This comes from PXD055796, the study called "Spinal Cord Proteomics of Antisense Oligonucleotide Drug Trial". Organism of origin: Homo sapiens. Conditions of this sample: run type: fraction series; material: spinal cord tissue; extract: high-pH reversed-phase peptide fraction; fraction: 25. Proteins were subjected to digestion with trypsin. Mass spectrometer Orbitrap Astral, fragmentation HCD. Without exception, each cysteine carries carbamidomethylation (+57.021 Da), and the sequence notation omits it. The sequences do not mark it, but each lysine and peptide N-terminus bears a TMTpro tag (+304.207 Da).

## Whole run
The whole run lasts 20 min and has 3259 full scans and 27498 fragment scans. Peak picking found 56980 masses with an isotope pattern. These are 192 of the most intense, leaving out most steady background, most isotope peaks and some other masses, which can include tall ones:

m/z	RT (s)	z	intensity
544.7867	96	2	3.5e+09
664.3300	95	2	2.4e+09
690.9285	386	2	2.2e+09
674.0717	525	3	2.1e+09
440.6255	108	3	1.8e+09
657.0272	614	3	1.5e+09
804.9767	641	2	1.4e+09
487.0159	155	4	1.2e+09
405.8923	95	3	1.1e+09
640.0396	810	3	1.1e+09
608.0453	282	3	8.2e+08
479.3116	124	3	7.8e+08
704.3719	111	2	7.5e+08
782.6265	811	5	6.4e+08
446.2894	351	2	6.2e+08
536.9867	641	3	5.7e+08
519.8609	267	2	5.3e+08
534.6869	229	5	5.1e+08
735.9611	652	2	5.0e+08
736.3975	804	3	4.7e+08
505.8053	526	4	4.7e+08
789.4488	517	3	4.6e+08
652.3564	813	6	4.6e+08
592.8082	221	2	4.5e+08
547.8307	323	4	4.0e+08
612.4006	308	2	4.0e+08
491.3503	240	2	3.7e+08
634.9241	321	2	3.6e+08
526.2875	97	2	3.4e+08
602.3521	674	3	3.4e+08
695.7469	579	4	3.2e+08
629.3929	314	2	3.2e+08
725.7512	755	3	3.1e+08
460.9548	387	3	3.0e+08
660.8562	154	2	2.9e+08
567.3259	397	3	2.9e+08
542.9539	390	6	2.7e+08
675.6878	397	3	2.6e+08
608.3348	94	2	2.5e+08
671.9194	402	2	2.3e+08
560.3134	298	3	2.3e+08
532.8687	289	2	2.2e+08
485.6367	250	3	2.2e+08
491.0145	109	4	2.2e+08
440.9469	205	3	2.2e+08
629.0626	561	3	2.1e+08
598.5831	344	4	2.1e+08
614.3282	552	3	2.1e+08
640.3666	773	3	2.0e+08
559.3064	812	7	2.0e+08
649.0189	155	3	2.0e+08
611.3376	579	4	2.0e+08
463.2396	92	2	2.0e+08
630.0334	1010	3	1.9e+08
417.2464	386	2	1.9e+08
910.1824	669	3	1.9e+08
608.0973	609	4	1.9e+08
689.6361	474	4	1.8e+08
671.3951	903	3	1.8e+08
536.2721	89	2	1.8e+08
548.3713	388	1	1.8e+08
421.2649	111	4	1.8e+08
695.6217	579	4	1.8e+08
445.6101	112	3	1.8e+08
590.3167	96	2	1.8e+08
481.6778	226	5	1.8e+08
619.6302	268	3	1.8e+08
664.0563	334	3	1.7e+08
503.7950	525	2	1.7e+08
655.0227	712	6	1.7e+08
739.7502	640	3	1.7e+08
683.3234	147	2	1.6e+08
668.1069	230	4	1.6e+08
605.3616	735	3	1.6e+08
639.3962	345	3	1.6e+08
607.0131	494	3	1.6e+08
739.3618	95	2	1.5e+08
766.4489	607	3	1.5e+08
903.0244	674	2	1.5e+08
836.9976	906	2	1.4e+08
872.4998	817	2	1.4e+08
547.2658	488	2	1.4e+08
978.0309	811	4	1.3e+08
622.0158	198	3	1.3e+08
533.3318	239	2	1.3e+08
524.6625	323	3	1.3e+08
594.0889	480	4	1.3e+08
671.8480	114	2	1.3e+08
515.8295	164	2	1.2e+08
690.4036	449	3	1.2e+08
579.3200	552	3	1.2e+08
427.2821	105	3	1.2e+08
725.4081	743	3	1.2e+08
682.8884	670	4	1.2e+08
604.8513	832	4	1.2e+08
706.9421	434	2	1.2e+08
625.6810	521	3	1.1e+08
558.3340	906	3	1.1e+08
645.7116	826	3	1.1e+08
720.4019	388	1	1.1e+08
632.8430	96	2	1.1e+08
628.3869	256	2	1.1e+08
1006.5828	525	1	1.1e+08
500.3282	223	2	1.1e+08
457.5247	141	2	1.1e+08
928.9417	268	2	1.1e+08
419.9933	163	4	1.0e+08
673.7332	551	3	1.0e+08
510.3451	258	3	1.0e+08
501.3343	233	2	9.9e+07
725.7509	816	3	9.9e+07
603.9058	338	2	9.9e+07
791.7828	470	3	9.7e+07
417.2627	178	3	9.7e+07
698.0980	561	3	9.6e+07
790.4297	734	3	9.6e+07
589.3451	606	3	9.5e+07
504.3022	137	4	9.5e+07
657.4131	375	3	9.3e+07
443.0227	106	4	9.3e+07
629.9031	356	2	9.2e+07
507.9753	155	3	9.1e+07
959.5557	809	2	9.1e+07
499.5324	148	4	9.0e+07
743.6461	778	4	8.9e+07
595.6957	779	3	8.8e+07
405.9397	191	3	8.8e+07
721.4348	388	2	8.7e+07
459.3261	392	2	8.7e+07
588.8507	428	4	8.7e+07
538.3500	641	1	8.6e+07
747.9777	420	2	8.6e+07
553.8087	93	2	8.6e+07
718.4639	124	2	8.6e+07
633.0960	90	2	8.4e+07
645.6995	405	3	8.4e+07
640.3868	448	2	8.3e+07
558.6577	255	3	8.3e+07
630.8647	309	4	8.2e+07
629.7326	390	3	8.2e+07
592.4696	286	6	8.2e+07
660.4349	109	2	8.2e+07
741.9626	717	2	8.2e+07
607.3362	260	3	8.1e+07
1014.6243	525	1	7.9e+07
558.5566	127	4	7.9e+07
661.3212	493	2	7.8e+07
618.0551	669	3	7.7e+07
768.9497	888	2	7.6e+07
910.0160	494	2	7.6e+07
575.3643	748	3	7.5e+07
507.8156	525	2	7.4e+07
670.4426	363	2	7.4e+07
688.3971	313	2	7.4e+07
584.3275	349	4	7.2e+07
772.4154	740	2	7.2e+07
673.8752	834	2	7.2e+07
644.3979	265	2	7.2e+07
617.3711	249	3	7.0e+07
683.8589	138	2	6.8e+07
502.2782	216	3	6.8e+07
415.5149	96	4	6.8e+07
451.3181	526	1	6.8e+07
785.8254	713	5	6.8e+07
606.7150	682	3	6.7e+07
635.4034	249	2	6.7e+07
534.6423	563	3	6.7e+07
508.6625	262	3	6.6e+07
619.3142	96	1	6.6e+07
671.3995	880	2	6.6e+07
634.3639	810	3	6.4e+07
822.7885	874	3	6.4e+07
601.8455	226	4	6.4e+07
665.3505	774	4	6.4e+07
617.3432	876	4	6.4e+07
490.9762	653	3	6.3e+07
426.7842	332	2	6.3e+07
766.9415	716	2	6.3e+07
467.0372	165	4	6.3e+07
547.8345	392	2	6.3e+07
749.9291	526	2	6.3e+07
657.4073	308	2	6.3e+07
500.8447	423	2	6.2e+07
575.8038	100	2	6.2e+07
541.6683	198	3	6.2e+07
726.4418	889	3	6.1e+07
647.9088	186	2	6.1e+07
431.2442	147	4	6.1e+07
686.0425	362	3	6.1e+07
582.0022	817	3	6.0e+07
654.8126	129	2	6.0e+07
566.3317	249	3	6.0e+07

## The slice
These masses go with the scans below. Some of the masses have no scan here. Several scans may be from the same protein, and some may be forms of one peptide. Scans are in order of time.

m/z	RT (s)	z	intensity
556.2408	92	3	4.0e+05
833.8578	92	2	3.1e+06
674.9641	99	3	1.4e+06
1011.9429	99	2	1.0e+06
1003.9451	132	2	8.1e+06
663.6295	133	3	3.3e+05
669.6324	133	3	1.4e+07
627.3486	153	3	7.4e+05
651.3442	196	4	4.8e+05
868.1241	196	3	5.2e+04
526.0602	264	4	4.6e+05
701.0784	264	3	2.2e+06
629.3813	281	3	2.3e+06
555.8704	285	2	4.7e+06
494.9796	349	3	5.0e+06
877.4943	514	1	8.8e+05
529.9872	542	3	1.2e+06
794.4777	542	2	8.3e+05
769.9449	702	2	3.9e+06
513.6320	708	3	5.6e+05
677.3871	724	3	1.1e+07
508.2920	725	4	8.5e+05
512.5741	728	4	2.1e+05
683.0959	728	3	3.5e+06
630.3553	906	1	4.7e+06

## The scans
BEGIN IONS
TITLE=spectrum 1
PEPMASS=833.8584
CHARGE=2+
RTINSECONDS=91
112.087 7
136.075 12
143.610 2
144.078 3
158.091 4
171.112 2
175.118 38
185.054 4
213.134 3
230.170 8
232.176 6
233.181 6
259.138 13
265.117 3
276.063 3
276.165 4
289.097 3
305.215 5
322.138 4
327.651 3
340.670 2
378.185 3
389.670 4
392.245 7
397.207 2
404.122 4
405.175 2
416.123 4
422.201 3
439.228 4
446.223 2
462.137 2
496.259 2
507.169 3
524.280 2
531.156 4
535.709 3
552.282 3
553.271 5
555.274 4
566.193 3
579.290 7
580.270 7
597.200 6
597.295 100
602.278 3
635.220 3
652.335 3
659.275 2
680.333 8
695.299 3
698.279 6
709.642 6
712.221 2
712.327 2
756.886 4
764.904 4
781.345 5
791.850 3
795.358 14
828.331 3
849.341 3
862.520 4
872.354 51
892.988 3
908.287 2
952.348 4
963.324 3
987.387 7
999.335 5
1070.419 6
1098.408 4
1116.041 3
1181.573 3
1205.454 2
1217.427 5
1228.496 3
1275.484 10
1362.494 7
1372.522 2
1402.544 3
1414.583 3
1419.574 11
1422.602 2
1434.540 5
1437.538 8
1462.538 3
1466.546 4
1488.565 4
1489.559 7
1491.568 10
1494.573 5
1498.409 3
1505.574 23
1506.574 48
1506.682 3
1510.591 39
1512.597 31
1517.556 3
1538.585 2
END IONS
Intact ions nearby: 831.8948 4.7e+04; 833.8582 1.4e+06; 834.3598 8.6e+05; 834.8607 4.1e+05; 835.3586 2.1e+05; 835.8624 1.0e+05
Proposed sequence: SCQDCDTGYTR [99%]
Peak labels:
  112.09 immonium R-17
  136.08 immonium Y
  158.09 y1-17
  175.12 y1
  259.14 y2-17
  265.12 YT internal
  276.06 DC internal
  276.17 y2
  289.10 CQ internal
  305.22 cleaved tag
  322.14 TGY internal
  392.25 b1
  404.12 CQD internal
  422.20 y3-17
  439.23 y3
  496.26 y4
  524.28 a2
  552.28 b2
  579.29 y5-18
  580.27 y5-17
  597.30 y5
  652.34 a3
  680.33 b3
  695.30 y6-17
  712.33 y6
  795.36 b4
  872.35 y7
  987.39 y8
  1070.42 b6
  1098.41 y9-17
  1228.50 b8
  1275.48 y10

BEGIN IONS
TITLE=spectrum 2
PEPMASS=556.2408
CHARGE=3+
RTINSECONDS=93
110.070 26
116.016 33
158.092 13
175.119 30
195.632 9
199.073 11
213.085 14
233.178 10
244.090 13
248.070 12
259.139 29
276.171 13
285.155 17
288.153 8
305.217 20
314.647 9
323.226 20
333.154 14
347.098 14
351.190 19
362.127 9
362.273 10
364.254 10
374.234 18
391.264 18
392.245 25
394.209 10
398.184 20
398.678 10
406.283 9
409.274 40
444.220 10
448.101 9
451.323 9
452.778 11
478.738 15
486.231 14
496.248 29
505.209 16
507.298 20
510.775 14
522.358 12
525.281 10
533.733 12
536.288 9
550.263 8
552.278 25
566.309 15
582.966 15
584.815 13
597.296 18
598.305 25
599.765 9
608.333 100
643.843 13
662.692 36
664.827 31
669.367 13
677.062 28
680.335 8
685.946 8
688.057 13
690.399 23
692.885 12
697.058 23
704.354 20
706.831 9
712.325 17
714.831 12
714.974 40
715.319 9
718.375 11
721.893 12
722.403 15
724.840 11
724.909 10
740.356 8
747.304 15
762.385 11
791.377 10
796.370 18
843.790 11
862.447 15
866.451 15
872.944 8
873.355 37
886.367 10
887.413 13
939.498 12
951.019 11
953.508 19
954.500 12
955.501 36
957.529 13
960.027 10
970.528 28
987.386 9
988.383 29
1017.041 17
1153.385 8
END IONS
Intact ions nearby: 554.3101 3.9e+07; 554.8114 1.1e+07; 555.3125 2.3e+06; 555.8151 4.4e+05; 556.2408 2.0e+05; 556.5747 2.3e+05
Same neutral mass as scan 1, at another charge and at about the same time. Recurring here: that scan's b2, b3, y1, y2, y4, y5, y6 and y8.
Proposed sequence: SCQDCDTGYTR [90%]
Peak labels:
  158.09 y1-17
  175.12 y1
  259.14 y2-17
  276.17 y2
  364.25 a1
  392.25 b1
  496.25 y4
  552.28 b2
  597.30 y5
  680.34 b3
  712.33 y6
  987.39 y8

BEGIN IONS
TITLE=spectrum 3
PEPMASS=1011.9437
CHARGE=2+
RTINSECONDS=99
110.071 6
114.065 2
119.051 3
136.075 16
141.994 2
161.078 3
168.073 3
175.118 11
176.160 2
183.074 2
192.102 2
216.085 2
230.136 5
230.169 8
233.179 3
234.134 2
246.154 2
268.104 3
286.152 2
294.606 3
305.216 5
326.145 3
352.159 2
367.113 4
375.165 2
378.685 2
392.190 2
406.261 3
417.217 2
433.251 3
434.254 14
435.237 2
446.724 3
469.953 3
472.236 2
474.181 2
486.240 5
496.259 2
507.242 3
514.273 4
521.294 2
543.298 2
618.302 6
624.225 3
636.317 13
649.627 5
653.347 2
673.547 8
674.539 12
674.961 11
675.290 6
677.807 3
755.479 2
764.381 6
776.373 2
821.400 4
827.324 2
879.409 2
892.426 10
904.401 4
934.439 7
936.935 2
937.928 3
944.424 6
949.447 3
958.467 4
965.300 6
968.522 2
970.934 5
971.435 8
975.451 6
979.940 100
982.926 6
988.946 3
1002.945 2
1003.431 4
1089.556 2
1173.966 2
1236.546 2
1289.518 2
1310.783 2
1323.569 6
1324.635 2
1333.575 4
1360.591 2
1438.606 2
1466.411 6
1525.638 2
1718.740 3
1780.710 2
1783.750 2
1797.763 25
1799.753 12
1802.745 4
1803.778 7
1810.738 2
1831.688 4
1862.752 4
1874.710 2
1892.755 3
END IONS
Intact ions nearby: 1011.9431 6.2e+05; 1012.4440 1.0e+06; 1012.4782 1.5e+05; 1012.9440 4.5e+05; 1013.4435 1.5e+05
Proposed sequence: ESDQGAYTCEAM[Oxidation]NAR [99%]
Peak labels:
  136.08 immonium Y
  175.12 y1
  246.15 y2
  305.22 cleaved tag
  406.26 a1
  434.25 b1
  507.24 y4
  514.27 y5-64
  521.29 b2
  618.30 b3-18
  636.32 b3
  764.38 b4
  821.40 b5
  892.43 b6
  904.40 y8-64
  979.94 parent-64^2+
  1002.95 parent-18^2+
  1003.43 parent-17^2+
  1323.57 y12-64
  1438.61 y13-64
  1525.64 y14-64

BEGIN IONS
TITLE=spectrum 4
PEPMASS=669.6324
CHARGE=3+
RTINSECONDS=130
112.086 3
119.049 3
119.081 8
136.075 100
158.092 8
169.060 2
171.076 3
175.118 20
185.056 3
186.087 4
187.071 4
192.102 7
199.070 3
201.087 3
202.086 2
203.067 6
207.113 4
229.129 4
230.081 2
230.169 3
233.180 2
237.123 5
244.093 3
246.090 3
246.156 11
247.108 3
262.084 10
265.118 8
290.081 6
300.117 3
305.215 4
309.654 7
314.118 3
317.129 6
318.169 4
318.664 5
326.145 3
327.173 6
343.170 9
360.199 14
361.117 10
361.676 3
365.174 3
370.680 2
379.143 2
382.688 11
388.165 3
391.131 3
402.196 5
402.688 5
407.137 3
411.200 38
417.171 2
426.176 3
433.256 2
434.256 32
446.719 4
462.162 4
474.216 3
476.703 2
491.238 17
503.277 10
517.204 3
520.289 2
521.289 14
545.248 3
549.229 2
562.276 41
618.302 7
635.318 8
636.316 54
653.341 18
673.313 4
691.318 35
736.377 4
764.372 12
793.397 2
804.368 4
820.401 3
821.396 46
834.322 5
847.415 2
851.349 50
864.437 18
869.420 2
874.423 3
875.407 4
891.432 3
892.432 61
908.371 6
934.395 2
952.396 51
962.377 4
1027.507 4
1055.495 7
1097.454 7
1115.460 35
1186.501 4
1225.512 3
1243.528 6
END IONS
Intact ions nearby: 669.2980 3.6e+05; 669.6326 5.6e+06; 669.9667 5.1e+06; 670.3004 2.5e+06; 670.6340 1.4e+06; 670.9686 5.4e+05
Compared with scan 3, this peptide measures about 16.00 Da lighter. Recurring here: scan 3's b1, b2, b3, b4, b5, b6, y1 and y2. Shifted by that mass: that scan's y4 to 491.24.
Proposed sequence: ESDQGAYTCEAMNAR [99%]
Peak labels:
  112.09 immonium R-17
  136.08 immonium Y
  158.09 y1-17
  175.12 y1
  185.06 SD-18 internal
  186.09 QG internal
  201.09 EA internal
  203.07 SD internal
  229.13 y2-17
  237.12 YT-28 internal
  244.09 DQ internal
  246.09 MN internal
  246.16 y2
  247.11 YT-18 internal
  262.08 TC internal
  265.12 YT internal
  290.08 CE internal
  305.22 cleaved tag
  317.13 AMN internal
  343.17 y3-17
  360.20 y3
  361.12 CEA internal
  388.17 AMNA internal
  417.17 y7-18^2+
  426.18 y7^2+
  434.26 b1
  462.16 TCEA internal
  474.22 y4-17
  476.70 y8^2+
  491.24 y4
  503.28 b2-18
  521.29 b2
  545.25 y5-17
  549.23 y9-18^2+
  562.28 y5
  618.30 b3-18
  636.32 b3
  673.31 y6-18
  691.32 y6
  736.38 a4
  764.37 b4
  793.40 a5
  804.37 b5-17
  821.40 b5
  834.32 y7-17
  851.35 y7
  864.44 a6
  874.42 b6-18
  875.41 b6-17
  892.43 b6
  952.40 y8
  1027.51 a7
  1055.50 b7
  1097.45 y9-18
  1115.46 y9
  1186.50 y10
  1225.51 y11-18
  1243.53 y11

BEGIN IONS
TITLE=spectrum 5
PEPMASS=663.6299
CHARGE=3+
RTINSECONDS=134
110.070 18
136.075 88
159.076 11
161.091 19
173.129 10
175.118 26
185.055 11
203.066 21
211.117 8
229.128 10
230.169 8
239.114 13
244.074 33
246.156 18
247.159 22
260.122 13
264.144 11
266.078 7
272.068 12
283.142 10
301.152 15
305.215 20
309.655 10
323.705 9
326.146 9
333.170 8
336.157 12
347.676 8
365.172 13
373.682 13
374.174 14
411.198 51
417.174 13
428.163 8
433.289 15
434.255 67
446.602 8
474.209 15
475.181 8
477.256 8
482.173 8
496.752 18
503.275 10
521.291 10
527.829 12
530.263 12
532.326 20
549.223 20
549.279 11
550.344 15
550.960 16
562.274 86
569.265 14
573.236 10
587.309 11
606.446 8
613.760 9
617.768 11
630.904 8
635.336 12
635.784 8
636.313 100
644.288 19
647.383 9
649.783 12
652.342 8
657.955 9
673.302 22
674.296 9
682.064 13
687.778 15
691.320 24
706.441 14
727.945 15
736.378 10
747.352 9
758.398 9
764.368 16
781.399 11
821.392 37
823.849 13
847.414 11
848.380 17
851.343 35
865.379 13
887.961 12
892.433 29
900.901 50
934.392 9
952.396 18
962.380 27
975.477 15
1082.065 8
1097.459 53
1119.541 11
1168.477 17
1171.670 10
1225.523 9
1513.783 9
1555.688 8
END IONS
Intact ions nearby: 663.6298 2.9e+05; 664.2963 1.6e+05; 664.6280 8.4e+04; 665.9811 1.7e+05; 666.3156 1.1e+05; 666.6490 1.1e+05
Compared with scan 4, the neutral mass is about 18.01 Da lighter. The peaks in common include scan 4's b4, b5, b6, y1, y2, y5, y6 and y7. Moved by the same mass: that scan's y8 to 934.39, y9 to 1097.46, y10 to 1168.48, y11 to 1225.52.
Proposed sequence: ESDQGAYT[Dehydrated]CEAMNAR [70%]
Peak labels:
  136.08 immonium Y
  175.12 y1
  185.06 SD-18 internal
  203.07 SD internal
  229.13 y2-17
  244.07 T[Dehydrated]C internal
  246.16 y2
  305.22 cleaved tag
  417.17 y7-18^2+
  434.26 b1
  474.21 y4-17
  503.28 b2-18
  521.29 b2
  549.22 y9^2+
  562.27 y5
  636.31 b3
  657.96 parent-17^3+
  673.30 y6-18
  674.30 y6-17
  691.32 y6
  736.38 a4
  747.35 b4-17
  764.37 b4
  821.39 b5
  851.34 y7
  892.43 b6
  934.39 y8
  1097.46 y9
  1168.48 y10
  1225.52 y11

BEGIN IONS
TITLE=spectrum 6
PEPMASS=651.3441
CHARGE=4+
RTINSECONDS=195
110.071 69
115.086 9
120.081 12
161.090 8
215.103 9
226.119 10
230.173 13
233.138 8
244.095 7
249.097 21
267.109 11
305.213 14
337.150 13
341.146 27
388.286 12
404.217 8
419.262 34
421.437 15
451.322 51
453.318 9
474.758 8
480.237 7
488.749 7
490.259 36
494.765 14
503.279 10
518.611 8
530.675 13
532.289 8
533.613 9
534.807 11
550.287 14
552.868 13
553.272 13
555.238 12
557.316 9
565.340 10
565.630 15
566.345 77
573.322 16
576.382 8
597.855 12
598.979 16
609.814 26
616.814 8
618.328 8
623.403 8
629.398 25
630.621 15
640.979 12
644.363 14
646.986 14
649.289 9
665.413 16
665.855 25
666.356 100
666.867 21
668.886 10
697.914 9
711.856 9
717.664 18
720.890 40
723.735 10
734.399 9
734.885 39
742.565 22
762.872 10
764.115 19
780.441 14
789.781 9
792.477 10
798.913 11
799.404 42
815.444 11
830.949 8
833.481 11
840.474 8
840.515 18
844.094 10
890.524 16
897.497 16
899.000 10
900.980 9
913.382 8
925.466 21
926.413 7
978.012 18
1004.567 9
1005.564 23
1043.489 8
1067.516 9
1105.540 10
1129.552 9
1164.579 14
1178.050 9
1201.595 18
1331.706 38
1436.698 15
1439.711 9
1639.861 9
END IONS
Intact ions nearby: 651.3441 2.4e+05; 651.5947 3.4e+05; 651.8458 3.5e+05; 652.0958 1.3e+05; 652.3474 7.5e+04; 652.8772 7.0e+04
Proposed sequence: EEQREELLHEPQDVDK [99%]
Peak labels:
  110.07 immonium H
  305.21 cleaved tag
  341.15 PQD internal
  451.32 y1
  480.24 b5-17^2+
  488.75 b5^2+
  490.26 b9^3+
  494.77 y6-17^2+
  503.28 y6^2+
  553.27 b6^2+
  555.24 PQDVD internal
  565.63 b11^3+
  566.35 y2
  609.81 b7^2+
  665.41 y3
  666.36 b8^2+
  734.89 b9^2+
  780.44 y4
  799.40 b10^2+
  1067.52 b15-18^2+
  1105.54 b6
  1201.60 b7-17
  1331.71 b8

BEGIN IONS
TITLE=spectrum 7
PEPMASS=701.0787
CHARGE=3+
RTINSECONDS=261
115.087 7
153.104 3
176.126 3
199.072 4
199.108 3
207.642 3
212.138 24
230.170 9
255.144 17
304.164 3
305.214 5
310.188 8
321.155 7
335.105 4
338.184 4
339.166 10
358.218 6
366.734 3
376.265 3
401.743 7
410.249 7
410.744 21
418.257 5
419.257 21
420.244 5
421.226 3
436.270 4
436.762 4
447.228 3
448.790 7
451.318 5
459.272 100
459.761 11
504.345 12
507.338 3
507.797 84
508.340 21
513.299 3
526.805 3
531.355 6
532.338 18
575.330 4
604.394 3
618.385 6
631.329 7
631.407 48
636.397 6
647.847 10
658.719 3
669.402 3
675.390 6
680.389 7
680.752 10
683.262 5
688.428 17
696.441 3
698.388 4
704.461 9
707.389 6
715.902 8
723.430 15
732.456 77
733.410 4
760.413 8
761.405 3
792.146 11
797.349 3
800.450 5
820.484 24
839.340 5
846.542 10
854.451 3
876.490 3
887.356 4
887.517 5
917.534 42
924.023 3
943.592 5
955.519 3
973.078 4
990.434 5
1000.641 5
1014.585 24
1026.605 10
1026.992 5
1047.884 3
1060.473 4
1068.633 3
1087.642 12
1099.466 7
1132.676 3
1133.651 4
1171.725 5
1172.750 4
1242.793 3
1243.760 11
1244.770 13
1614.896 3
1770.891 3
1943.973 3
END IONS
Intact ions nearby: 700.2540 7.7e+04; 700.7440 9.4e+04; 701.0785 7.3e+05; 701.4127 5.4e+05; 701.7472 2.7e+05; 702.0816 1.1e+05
Proposed sequence: NIVTPRTPPPSQGK at M+1 [90%]
Peak labels:
  199.11 TP internal
  305.21 cleaved tag
  310.19 y3-17^2+
  401.74 y5-18^2+
  410.74 y5^2+
  419.26 b1
  451.32 y1
  459.27 y6^2+
  504.35 a2
  507.80 y7^2+
  508.34 y2
  532.34 b2
  618.39 y3-18
  631.41 b3
  636.40 y3
  704.46 a4
  723.43 y4
  732.46 b4
  820.48 y5
  917.53 y6
  1014.59 y7

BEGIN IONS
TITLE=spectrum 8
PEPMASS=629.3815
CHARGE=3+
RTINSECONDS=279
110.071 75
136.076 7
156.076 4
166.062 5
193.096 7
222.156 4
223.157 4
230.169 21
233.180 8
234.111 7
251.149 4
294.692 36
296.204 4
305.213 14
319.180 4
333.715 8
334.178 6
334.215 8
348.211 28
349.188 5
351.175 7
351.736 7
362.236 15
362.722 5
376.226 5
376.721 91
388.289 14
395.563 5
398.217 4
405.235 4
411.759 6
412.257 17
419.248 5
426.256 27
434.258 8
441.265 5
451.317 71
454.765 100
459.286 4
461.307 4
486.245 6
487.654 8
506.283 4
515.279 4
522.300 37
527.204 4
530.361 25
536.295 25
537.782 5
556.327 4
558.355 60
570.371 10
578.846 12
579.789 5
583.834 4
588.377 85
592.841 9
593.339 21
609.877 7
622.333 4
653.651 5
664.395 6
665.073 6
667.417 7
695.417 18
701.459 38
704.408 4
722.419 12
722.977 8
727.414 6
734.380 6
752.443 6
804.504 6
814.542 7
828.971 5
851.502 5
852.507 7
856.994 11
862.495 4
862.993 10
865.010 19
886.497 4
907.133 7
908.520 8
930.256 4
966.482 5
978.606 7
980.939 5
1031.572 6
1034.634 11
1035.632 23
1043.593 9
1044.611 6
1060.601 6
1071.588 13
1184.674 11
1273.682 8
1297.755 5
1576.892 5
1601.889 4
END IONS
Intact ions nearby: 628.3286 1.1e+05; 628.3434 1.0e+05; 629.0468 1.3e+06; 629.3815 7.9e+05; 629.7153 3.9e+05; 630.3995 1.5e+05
Proposed sequence: GPVHGVGYILHK at M+1 [99%]
Peak labels:
  110.07 immonium H
  136.08 immonium Y
  251.15 LH internal
  294.69 y2^2+
  305.21 cleaved tag
  334.18 GYI internal
  348.21 b4^2+
  351.18 HGVG internal
  362.24 b1
  376.72 b5^2+
  426.26 b6^2+
  451.32 y1
  454.77 b7^2+
  459.29 b2
  530.36 a3
  536.30 b8^2+
  558.36 b3
  583.83 b9-18^2+
  588.38 y2
  592.84 b9^2+
  593.34 b9^2+ 13C
  664.40 y9^2+
  667.42 a4
  695.42 b4
  701.46 y3
  752.44 b5
  814.54 y4
  851.50 b6
  852.51 b6 13C
  908.52 b7
  1034.63 y6
  1035.63 y6 13C
  1043.59 a8
  1071.59 b8
  1184.67 b9
  1297.76 b10

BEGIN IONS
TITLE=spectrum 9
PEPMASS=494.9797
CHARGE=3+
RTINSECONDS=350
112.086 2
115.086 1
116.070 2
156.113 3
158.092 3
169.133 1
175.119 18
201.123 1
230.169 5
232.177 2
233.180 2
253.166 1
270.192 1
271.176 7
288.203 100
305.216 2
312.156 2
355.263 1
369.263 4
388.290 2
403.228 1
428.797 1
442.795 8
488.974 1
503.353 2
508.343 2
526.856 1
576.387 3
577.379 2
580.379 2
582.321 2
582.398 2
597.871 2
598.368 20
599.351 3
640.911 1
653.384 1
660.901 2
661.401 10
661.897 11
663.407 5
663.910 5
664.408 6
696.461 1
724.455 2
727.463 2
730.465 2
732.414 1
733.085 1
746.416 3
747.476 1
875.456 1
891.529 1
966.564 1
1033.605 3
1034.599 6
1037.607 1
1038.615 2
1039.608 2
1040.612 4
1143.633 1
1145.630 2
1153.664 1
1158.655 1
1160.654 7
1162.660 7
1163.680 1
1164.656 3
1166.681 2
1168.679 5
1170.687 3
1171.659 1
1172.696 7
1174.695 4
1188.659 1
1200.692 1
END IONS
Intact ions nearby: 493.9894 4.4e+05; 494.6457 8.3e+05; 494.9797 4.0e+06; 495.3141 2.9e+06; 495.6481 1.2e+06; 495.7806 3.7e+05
Proposed sequence: KFPVDLR [95%]
Peak labels:
  112.09 immonium R-17
  158.09 y1-17
  175.12 y1
  270.19 y2-18
  271.18 y2-17
  288.20 y2
  305.22 cleaved tag
  312.16 PVD internal
  369.26 b1^2+
  403.23 y3
  442.80 b2^2+
  488.97 parent-18^3+
  582.32 y5-17
  598.37 b5^2+
  599.35 y5
  746.42 y6

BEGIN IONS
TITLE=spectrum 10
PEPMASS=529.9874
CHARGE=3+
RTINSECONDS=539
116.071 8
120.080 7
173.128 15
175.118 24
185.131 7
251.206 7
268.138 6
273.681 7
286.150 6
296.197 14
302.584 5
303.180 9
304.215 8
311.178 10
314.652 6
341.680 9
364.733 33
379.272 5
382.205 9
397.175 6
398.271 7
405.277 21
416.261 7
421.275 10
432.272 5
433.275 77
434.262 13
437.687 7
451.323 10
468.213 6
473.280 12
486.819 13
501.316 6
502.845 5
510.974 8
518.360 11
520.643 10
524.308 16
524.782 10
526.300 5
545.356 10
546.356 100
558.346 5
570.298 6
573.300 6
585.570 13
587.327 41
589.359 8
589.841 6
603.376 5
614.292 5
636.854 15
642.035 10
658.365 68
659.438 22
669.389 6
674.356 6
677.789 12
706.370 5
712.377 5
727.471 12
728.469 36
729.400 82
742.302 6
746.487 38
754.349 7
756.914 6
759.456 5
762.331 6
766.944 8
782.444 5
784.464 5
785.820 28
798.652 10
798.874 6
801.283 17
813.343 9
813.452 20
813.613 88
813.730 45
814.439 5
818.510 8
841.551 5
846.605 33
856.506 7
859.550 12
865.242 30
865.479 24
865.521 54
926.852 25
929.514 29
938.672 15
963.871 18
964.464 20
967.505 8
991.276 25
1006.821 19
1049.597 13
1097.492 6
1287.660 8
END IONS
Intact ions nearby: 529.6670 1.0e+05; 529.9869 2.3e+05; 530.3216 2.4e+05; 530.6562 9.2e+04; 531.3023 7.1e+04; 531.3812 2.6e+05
Proposed sequence: QLLSLAANGIQR [99%]
Peak labels:
  175.12 y1
  286.15 y2-17
  303.18 y2
  405.28 a1
  416.26 y3
  433.28 b1
  473.28 y4
  518.36 a2
  524.31 parent-17^3+
  546.36 b2
  570.30 y5-17
  587.33 y5
  658.37 y6
  659.44 b3
  712.38 y7-17
  728.47 b4-18
  729.40 y7
  746.49 b4
  841.55 b5-18
  859.55 b5
  929.51 y9

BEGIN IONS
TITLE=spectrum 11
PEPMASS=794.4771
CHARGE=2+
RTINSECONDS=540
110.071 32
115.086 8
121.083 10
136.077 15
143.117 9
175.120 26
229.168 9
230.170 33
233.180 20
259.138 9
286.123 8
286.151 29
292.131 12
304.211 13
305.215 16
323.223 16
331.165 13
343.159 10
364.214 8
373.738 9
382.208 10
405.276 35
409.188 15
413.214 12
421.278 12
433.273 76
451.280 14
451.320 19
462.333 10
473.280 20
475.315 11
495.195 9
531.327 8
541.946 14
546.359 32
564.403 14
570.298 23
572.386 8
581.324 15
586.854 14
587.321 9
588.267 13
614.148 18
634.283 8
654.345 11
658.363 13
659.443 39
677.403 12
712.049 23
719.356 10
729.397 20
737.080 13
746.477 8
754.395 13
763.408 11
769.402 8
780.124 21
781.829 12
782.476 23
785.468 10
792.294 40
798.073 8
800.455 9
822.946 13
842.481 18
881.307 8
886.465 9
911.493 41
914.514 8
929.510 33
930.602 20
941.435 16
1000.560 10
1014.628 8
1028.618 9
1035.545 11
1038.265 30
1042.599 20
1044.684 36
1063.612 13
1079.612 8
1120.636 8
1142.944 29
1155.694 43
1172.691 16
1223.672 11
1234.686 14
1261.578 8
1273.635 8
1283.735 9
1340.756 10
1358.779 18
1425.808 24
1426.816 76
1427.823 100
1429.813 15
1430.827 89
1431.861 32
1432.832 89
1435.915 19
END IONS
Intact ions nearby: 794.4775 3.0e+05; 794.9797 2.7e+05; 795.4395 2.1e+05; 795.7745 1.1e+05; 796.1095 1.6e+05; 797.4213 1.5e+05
The same neutral mass as scan 10, at another charge and at about the same time. Recurring here: that scan's b3, b4, y1, y4, y5, y6, y7 and y9.
Proposed sequence: QLLSLAANGIQR [99%]
Peak labels:
  175.12 y1
  286.15 y2-17
  305.22 cleaved tag
  405.28 a1
  413.21 NGIQ internal
  433.27 b1
  473.28 y4
  546.36 b2
  570.30 y5-17
  587.32 y5
  658.36 y6
  659.44 b3
  729.40 y7
  746.48 b4
  785.47 parent-18^2+
  842.48 y8
  911.49 y9-18
  929.51 y9
  930.60 b6
  1042.60 y10
  1155.69 y11
  1172.69 b9

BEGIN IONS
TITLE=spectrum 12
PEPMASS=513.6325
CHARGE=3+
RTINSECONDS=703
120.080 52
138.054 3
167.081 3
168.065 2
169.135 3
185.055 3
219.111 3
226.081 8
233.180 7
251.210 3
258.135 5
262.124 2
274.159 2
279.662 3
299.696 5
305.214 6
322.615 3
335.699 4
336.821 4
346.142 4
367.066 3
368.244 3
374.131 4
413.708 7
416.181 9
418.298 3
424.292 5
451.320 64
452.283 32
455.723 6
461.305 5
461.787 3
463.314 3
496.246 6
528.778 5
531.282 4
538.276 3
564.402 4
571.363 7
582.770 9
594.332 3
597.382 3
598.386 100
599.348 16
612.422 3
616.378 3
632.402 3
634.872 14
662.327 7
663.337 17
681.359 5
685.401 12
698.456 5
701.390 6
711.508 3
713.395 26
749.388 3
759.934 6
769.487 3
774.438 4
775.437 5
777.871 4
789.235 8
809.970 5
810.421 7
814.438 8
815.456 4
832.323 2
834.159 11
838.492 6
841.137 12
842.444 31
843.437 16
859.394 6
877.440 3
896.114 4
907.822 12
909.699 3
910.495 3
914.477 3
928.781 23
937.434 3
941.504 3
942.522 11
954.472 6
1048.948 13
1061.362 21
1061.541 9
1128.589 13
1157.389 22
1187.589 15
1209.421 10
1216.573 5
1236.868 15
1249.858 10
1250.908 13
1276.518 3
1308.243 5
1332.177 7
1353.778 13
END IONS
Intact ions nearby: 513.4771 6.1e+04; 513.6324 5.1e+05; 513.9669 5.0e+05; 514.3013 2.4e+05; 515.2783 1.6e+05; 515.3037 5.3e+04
Proposed sequence: FFNEVFK [95%]
Peak labels:
  120.08 immonium F
  299.70 y2^2+
  305.21 cleaved tag
  424.29 a1
  451.32 y1
  452.28 b1
  571.36 a2
  598.39 y2
  599.35 b2
  685.40 a3
  713.40 b3
  814.44 a4
  842.44 b4
  941.50 b5

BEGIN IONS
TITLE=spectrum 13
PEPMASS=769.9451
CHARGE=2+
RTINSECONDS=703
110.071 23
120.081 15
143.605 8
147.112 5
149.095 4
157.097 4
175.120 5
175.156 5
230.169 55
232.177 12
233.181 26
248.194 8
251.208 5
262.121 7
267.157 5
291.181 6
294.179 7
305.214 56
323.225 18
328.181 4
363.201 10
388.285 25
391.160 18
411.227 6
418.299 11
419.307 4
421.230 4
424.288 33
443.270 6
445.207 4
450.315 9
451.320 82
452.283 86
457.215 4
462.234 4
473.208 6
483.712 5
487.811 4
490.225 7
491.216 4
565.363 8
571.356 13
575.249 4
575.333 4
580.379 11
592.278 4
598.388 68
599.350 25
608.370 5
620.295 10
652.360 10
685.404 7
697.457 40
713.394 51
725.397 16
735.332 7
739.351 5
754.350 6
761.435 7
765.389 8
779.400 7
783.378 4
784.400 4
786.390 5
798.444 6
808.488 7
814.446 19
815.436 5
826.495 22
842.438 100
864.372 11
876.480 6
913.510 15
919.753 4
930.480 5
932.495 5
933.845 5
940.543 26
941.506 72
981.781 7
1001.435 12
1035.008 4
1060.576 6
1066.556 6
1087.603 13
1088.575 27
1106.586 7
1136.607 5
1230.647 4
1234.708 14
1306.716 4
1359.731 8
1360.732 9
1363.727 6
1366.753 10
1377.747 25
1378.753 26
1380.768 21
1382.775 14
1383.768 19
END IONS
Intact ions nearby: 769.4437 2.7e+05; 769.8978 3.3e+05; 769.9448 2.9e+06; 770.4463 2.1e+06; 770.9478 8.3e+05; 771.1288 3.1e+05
Same neutral mass as scan 12, in a different charge state and at about the same time. Recurring here: that scan's b1, b2, b3, b4, b5, y1 and y2.
Proposed sequence: FFNEVFK [99%]
Peak labels:
  120.08 immonium F
  262.12 FN internal
  305.21 cleaved tag
  391.16 FNE internal
  424.29 a1
  451.32 y1
  452.28 b1
  571.36 a2
  580.38 y2-18
  598.39 y2
  599.35 b2
  685.40 a3
  697.46 y3
  713.39 b3
  761.44 parent-17^2+
  808.49 y4-18
  814.45 a4
  826.50 y4
  842.44 b4
  913.51 a5
  940.54 y5
  941.51 b5
  1060.58 a6
  1087.60 y6
  1088.58 b6

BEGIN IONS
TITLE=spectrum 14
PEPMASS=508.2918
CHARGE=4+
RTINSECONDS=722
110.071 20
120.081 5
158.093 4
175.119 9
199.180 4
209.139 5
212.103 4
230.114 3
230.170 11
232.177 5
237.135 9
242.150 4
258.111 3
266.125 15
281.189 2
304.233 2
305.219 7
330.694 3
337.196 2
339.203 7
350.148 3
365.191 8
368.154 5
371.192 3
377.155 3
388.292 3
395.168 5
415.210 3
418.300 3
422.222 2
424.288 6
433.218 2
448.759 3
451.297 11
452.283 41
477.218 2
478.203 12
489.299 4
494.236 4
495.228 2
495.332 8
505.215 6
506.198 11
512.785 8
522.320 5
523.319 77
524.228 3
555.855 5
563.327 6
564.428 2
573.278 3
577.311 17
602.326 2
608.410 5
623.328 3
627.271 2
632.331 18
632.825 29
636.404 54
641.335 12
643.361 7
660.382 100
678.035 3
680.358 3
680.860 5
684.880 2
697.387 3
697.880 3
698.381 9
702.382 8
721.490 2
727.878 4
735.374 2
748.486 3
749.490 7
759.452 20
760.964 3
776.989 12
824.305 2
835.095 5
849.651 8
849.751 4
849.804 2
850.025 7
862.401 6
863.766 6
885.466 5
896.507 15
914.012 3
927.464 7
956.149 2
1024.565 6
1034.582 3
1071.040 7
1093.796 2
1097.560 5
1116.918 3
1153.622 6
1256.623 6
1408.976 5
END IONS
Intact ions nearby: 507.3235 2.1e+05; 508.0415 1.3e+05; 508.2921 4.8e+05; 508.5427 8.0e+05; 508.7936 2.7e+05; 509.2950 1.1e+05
Proposed sequence: FALLQEGAHVPLQFR [99%]
Peak labels:
  110.07 immonium H
  120.08 immonium F
  158.09 y1-17
  175.12 y1
  209.14 HV-28 internal
  237.14 HV internal
  242.15 LQ internal
  266.13 GAH internal
  330.69 y5^2+
  339.20 PLQ internal
  365.19 GAHV internal
  371.19 LQE internal
  395.17 EGAH internal
  424.29 a1
  433.22 y3-17
  448.76 y7^2+
  452.28 b1
  495.33 a2
  512.79 y9^2+
  523.32 b2
  563.33 y4
  577.31 y10^2+
  608.41 a3
  632.33 y11-18^2+
  632.83 y11-17^2+
  636.40 b3
  641.34 y11^2+
  643.36 y5-17
  660.38 y5
  697.88 y12^2+
  721.49 a4
  749.49 b4
  759.45 y6
  896.51 y7
  1024.57 y9
  1153.62 y10

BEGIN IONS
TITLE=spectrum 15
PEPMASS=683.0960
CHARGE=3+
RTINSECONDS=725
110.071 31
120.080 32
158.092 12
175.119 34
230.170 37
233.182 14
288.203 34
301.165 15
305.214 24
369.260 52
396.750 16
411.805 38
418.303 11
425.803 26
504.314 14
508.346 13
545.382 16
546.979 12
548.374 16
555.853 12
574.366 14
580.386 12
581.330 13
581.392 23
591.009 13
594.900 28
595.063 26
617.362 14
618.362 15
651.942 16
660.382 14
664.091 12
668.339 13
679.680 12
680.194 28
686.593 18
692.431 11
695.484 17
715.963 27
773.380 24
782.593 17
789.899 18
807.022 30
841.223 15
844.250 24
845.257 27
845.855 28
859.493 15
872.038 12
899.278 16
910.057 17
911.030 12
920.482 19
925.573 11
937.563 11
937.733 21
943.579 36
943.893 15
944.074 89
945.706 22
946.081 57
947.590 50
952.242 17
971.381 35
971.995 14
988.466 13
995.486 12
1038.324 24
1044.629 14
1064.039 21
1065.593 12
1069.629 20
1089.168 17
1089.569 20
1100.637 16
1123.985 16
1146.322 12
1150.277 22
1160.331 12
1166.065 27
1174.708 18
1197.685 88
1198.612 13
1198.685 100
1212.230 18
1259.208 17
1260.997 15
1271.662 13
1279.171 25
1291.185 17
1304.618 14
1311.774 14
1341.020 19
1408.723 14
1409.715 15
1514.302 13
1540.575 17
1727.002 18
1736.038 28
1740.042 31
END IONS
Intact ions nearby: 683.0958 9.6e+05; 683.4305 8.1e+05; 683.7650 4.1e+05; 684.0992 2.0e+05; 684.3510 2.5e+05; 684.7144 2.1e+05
Proposed sequence: KLPGIALELSELR [99%]
Peak labels:
  158.09 y1-17
  175.12 y1
  288.20 y2
  305.21 cleaved tag
  369.26 b1^2+
  425.80 b2^2+
  594.90 b6^2+
  617.36 y5
  715.96 b8^2+
  807.02 b10-18^2+
  859.49 y7
  872.04 b11-17^2+
  1100.64 y10
  1197.69 y11
  1198.69 y11 13C

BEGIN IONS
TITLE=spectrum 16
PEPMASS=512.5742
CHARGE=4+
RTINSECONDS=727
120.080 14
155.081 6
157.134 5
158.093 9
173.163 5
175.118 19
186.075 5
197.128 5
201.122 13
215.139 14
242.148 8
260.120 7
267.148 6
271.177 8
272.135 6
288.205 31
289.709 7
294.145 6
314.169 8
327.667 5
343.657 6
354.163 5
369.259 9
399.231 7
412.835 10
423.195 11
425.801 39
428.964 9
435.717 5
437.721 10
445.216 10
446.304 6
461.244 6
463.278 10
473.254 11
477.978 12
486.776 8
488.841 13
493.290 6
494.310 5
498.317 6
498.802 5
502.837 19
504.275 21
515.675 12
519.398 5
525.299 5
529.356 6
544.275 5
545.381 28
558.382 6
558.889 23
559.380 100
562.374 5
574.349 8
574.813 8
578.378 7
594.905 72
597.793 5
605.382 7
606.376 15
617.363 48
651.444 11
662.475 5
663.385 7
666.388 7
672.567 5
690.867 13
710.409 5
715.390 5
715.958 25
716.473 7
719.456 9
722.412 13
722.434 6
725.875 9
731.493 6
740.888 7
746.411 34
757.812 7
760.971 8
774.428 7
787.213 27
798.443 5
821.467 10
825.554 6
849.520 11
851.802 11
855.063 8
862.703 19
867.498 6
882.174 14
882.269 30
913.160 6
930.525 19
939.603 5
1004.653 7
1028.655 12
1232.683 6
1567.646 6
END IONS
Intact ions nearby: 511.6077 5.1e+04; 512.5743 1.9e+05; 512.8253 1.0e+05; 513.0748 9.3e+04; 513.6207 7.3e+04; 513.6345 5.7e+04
The same neutral mass as scan 15, at another charge and at about the same time. Recurring here: that scan's b1^2+, b2^2+, b6^2+, b8^2+, y1, y2 and y5.
Proposed sequence: KLPGIALELSELR [99%]
Peak labels:
  158.09 y1-17
  175.12 y1
  242.15 GIA internal
  271.18 y2-17
  288.21 y2
  314.17 ALE internal
  369.26 b1^2+
  399.23 y3-18
  425.80 b2^2+
  502.84 b4^2+
  504.28 y4
  559.38 b5^2+
  594.91 b6^2+
  617.36 y5
  651.44 b7^2+
  715.96 b8^2+
  746.41 y6
  930.53 y8

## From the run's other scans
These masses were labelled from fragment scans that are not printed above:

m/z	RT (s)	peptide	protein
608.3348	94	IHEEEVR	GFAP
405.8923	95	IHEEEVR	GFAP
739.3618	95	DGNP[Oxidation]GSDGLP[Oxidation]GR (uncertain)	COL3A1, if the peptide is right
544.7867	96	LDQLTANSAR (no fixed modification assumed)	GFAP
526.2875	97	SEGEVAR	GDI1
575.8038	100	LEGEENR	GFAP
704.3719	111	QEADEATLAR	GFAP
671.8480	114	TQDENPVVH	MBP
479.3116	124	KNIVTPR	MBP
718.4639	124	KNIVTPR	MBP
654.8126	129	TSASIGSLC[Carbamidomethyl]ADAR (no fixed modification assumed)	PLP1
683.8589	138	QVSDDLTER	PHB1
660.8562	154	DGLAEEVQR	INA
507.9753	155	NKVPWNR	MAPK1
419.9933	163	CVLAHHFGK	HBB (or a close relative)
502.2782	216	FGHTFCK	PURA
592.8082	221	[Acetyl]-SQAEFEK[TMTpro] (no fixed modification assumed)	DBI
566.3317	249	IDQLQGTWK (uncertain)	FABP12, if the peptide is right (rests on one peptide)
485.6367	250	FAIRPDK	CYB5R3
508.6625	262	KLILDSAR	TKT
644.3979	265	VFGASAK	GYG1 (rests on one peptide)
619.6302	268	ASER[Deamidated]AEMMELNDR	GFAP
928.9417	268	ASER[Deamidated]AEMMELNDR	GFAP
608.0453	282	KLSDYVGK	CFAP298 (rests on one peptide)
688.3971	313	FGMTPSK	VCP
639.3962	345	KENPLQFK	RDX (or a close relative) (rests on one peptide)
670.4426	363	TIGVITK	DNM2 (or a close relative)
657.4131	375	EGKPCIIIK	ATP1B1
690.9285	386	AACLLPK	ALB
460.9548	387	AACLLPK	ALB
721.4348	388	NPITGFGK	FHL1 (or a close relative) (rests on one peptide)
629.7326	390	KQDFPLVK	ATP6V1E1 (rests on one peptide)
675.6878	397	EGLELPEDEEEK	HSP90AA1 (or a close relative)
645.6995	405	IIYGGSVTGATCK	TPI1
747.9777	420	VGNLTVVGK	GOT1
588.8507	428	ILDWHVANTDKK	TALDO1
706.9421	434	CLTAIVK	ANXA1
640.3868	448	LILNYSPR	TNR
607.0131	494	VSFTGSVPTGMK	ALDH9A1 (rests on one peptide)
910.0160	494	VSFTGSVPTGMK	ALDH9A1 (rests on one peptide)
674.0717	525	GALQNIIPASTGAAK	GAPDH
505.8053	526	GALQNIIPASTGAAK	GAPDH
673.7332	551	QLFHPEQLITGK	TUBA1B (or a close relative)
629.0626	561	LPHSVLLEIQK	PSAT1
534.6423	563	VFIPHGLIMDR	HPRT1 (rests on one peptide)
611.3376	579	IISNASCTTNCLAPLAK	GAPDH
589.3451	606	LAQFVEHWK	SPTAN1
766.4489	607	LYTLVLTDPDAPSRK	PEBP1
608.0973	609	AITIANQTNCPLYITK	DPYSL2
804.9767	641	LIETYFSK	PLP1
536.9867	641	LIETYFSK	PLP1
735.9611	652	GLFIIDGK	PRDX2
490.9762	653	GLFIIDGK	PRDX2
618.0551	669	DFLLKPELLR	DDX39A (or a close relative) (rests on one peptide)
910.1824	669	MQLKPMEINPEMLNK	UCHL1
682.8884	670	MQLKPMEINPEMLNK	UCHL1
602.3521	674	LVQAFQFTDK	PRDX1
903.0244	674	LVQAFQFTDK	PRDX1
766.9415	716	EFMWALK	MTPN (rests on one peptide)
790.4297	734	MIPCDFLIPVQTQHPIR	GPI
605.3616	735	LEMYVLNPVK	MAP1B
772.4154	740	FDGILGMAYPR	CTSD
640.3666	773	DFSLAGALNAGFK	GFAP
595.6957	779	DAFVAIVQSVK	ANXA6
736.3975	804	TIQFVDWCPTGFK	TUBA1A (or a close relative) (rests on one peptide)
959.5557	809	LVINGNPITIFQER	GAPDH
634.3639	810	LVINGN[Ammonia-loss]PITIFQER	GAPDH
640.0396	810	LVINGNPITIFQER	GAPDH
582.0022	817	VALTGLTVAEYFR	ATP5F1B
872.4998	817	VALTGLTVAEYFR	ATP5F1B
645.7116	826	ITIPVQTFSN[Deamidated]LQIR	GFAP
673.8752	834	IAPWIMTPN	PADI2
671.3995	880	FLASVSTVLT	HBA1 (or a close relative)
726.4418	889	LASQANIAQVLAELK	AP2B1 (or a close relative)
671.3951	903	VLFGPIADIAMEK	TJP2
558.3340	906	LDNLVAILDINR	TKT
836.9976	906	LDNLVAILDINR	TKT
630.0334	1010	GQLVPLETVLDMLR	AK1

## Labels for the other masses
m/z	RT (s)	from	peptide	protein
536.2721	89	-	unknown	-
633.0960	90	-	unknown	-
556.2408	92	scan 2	SCQDCDTGYTR	HSPG2
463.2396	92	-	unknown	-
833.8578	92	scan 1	SCQDCDTGYTR	HSPG2
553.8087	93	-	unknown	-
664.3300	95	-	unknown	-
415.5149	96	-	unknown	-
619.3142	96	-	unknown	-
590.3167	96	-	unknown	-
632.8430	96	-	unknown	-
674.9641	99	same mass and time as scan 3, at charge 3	ESDQGAYTCEAM[Oxidation]NAR	HSPG2
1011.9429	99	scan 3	ESDQGAYTCEAM[Oxidation]NAR	HSPG2
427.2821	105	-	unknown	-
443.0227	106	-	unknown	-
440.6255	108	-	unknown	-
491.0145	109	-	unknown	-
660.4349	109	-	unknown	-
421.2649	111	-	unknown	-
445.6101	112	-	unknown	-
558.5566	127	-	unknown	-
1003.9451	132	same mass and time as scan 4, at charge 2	ESDQGAYTCEAMNAR	HSPG2
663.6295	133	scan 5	ESDQGAYT[Dehydrated]CEAMNAR (uncertain)	HSPG2, if the peptide is right
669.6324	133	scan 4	ESDQGAYTCEAMNAR	HSPG2
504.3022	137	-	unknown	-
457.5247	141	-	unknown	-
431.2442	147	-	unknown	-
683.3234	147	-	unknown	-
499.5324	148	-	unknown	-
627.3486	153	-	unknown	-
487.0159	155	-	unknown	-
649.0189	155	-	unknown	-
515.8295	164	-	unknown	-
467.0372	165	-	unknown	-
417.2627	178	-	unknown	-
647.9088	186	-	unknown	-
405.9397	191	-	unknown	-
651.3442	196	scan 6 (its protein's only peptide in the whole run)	EEQREELLHEPQDVDK	CAMSAP1 (rests on one peptide)
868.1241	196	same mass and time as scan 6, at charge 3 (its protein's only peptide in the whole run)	EEQREELLHEPQDVDK	CAMSAP1 (rests on one peptide)
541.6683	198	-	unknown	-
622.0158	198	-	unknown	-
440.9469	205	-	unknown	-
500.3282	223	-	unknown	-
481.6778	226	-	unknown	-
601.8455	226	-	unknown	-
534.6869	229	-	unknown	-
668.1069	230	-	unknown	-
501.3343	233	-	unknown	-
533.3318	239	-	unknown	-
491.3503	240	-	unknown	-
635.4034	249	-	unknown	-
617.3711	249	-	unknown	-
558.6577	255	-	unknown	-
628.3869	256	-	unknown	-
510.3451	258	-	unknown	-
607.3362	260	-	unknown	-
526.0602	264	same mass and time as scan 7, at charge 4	NIVTPRTPPPSQGK at M+1	MBP
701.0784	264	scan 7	NIVTPRTPPPSQGK at M+1	MBP
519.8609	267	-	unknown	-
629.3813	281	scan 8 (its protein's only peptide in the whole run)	GPVHGVGYILHK at M+1	IGSF1 (rests on one peptide)
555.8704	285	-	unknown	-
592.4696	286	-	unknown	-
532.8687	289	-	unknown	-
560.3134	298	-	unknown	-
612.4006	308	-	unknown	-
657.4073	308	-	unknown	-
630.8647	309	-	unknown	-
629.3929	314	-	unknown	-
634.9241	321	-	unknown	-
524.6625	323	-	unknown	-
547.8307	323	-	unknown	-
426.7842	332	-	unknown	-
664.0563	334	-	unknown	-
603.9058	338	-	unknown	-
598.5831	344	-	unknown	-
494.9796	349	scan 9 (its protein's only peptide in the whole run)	KFPVDLR	MYO18A (rests on one peptide)
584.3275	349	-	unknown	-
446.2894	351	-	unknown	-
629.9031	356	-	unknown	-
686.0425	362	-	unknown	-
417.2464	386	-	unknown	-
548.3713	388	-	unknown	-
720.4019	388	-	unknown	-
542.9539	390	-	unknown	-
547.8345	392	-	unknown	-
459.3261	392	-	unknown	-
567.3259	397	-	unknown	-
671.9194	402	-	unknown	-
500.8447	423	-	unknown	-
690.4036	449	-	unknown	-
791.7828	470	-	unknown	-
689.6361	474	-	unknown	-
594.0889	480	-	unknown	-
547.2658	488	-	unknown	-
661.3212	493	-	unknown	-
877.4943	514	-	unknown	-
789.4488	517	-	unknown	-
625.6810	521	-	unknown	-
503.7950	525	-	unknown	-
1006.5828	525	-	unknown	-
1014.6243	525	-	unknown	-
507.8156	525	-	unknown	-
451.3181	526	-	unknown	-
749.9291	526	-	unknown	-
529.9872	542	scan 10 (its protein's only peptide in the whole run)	QLLSLAANGIQR	NUP58 (rests on one peptide)
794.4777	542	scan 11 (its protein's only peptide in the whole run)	QLLSLAANGIQR	NUP58 (rests on one peptide)
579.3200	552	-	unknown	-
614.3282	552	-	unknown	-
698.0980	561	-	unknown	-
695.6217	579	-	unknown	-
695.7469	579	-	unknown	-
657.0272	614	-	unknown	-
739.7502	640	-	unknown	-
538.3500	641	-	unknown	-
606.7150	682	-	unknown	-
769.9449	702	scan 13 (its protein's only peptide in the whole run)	FFNEVFK	CPT2 (rests on one peptide)
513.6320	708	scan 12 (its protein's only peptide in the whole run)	FFNEVFK	CPT2 (rests on one peptide)
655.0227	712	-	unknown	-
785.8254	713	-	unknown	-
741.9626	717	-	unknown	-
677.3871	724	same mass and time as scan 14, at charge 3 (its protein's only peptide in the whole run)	FALLQEGAHVPLQFR	IGSF1 (rests on one peptide)
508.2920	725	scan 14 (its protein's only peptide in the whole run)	FALLQEGAHVPLQFR	IGSF1 (rests on one peptide)
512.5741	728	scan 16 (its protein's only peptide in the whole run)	KLPGIALELSELR	LAMA1 (rests on one peptide)
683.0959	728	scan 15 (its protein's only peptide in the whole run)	KLPGIALELSELR	LAMA1 (rests on one peptide)
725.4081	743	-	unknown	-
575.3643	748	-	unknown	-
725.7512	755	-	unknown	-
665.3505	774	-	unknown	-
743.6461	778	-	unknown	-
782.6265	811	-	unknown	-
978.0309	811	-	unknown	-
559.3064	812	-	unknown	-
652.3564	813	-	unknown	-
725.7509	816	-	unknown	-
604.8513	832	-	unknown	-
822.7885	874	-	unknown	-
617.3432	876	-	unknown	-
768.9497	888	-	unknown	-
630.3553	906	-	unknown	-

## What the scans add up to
- Scans 1, 2, 3 and 4: 2 peptides of Basement membrane-specific heparan sulfate proteoglycan core protein (HSPG2, P98160). These scans cover residues 471-485 and 1136-1146 of its 4391 residues. Scan 5 may belong here too.
- Scans 8 and 14: 2 peptides of Immunoglobulin superfamily member 1 (IGSF1, Q8N6C5). These scans cover residues 904-918 and 993-1004 of its 1336 residues.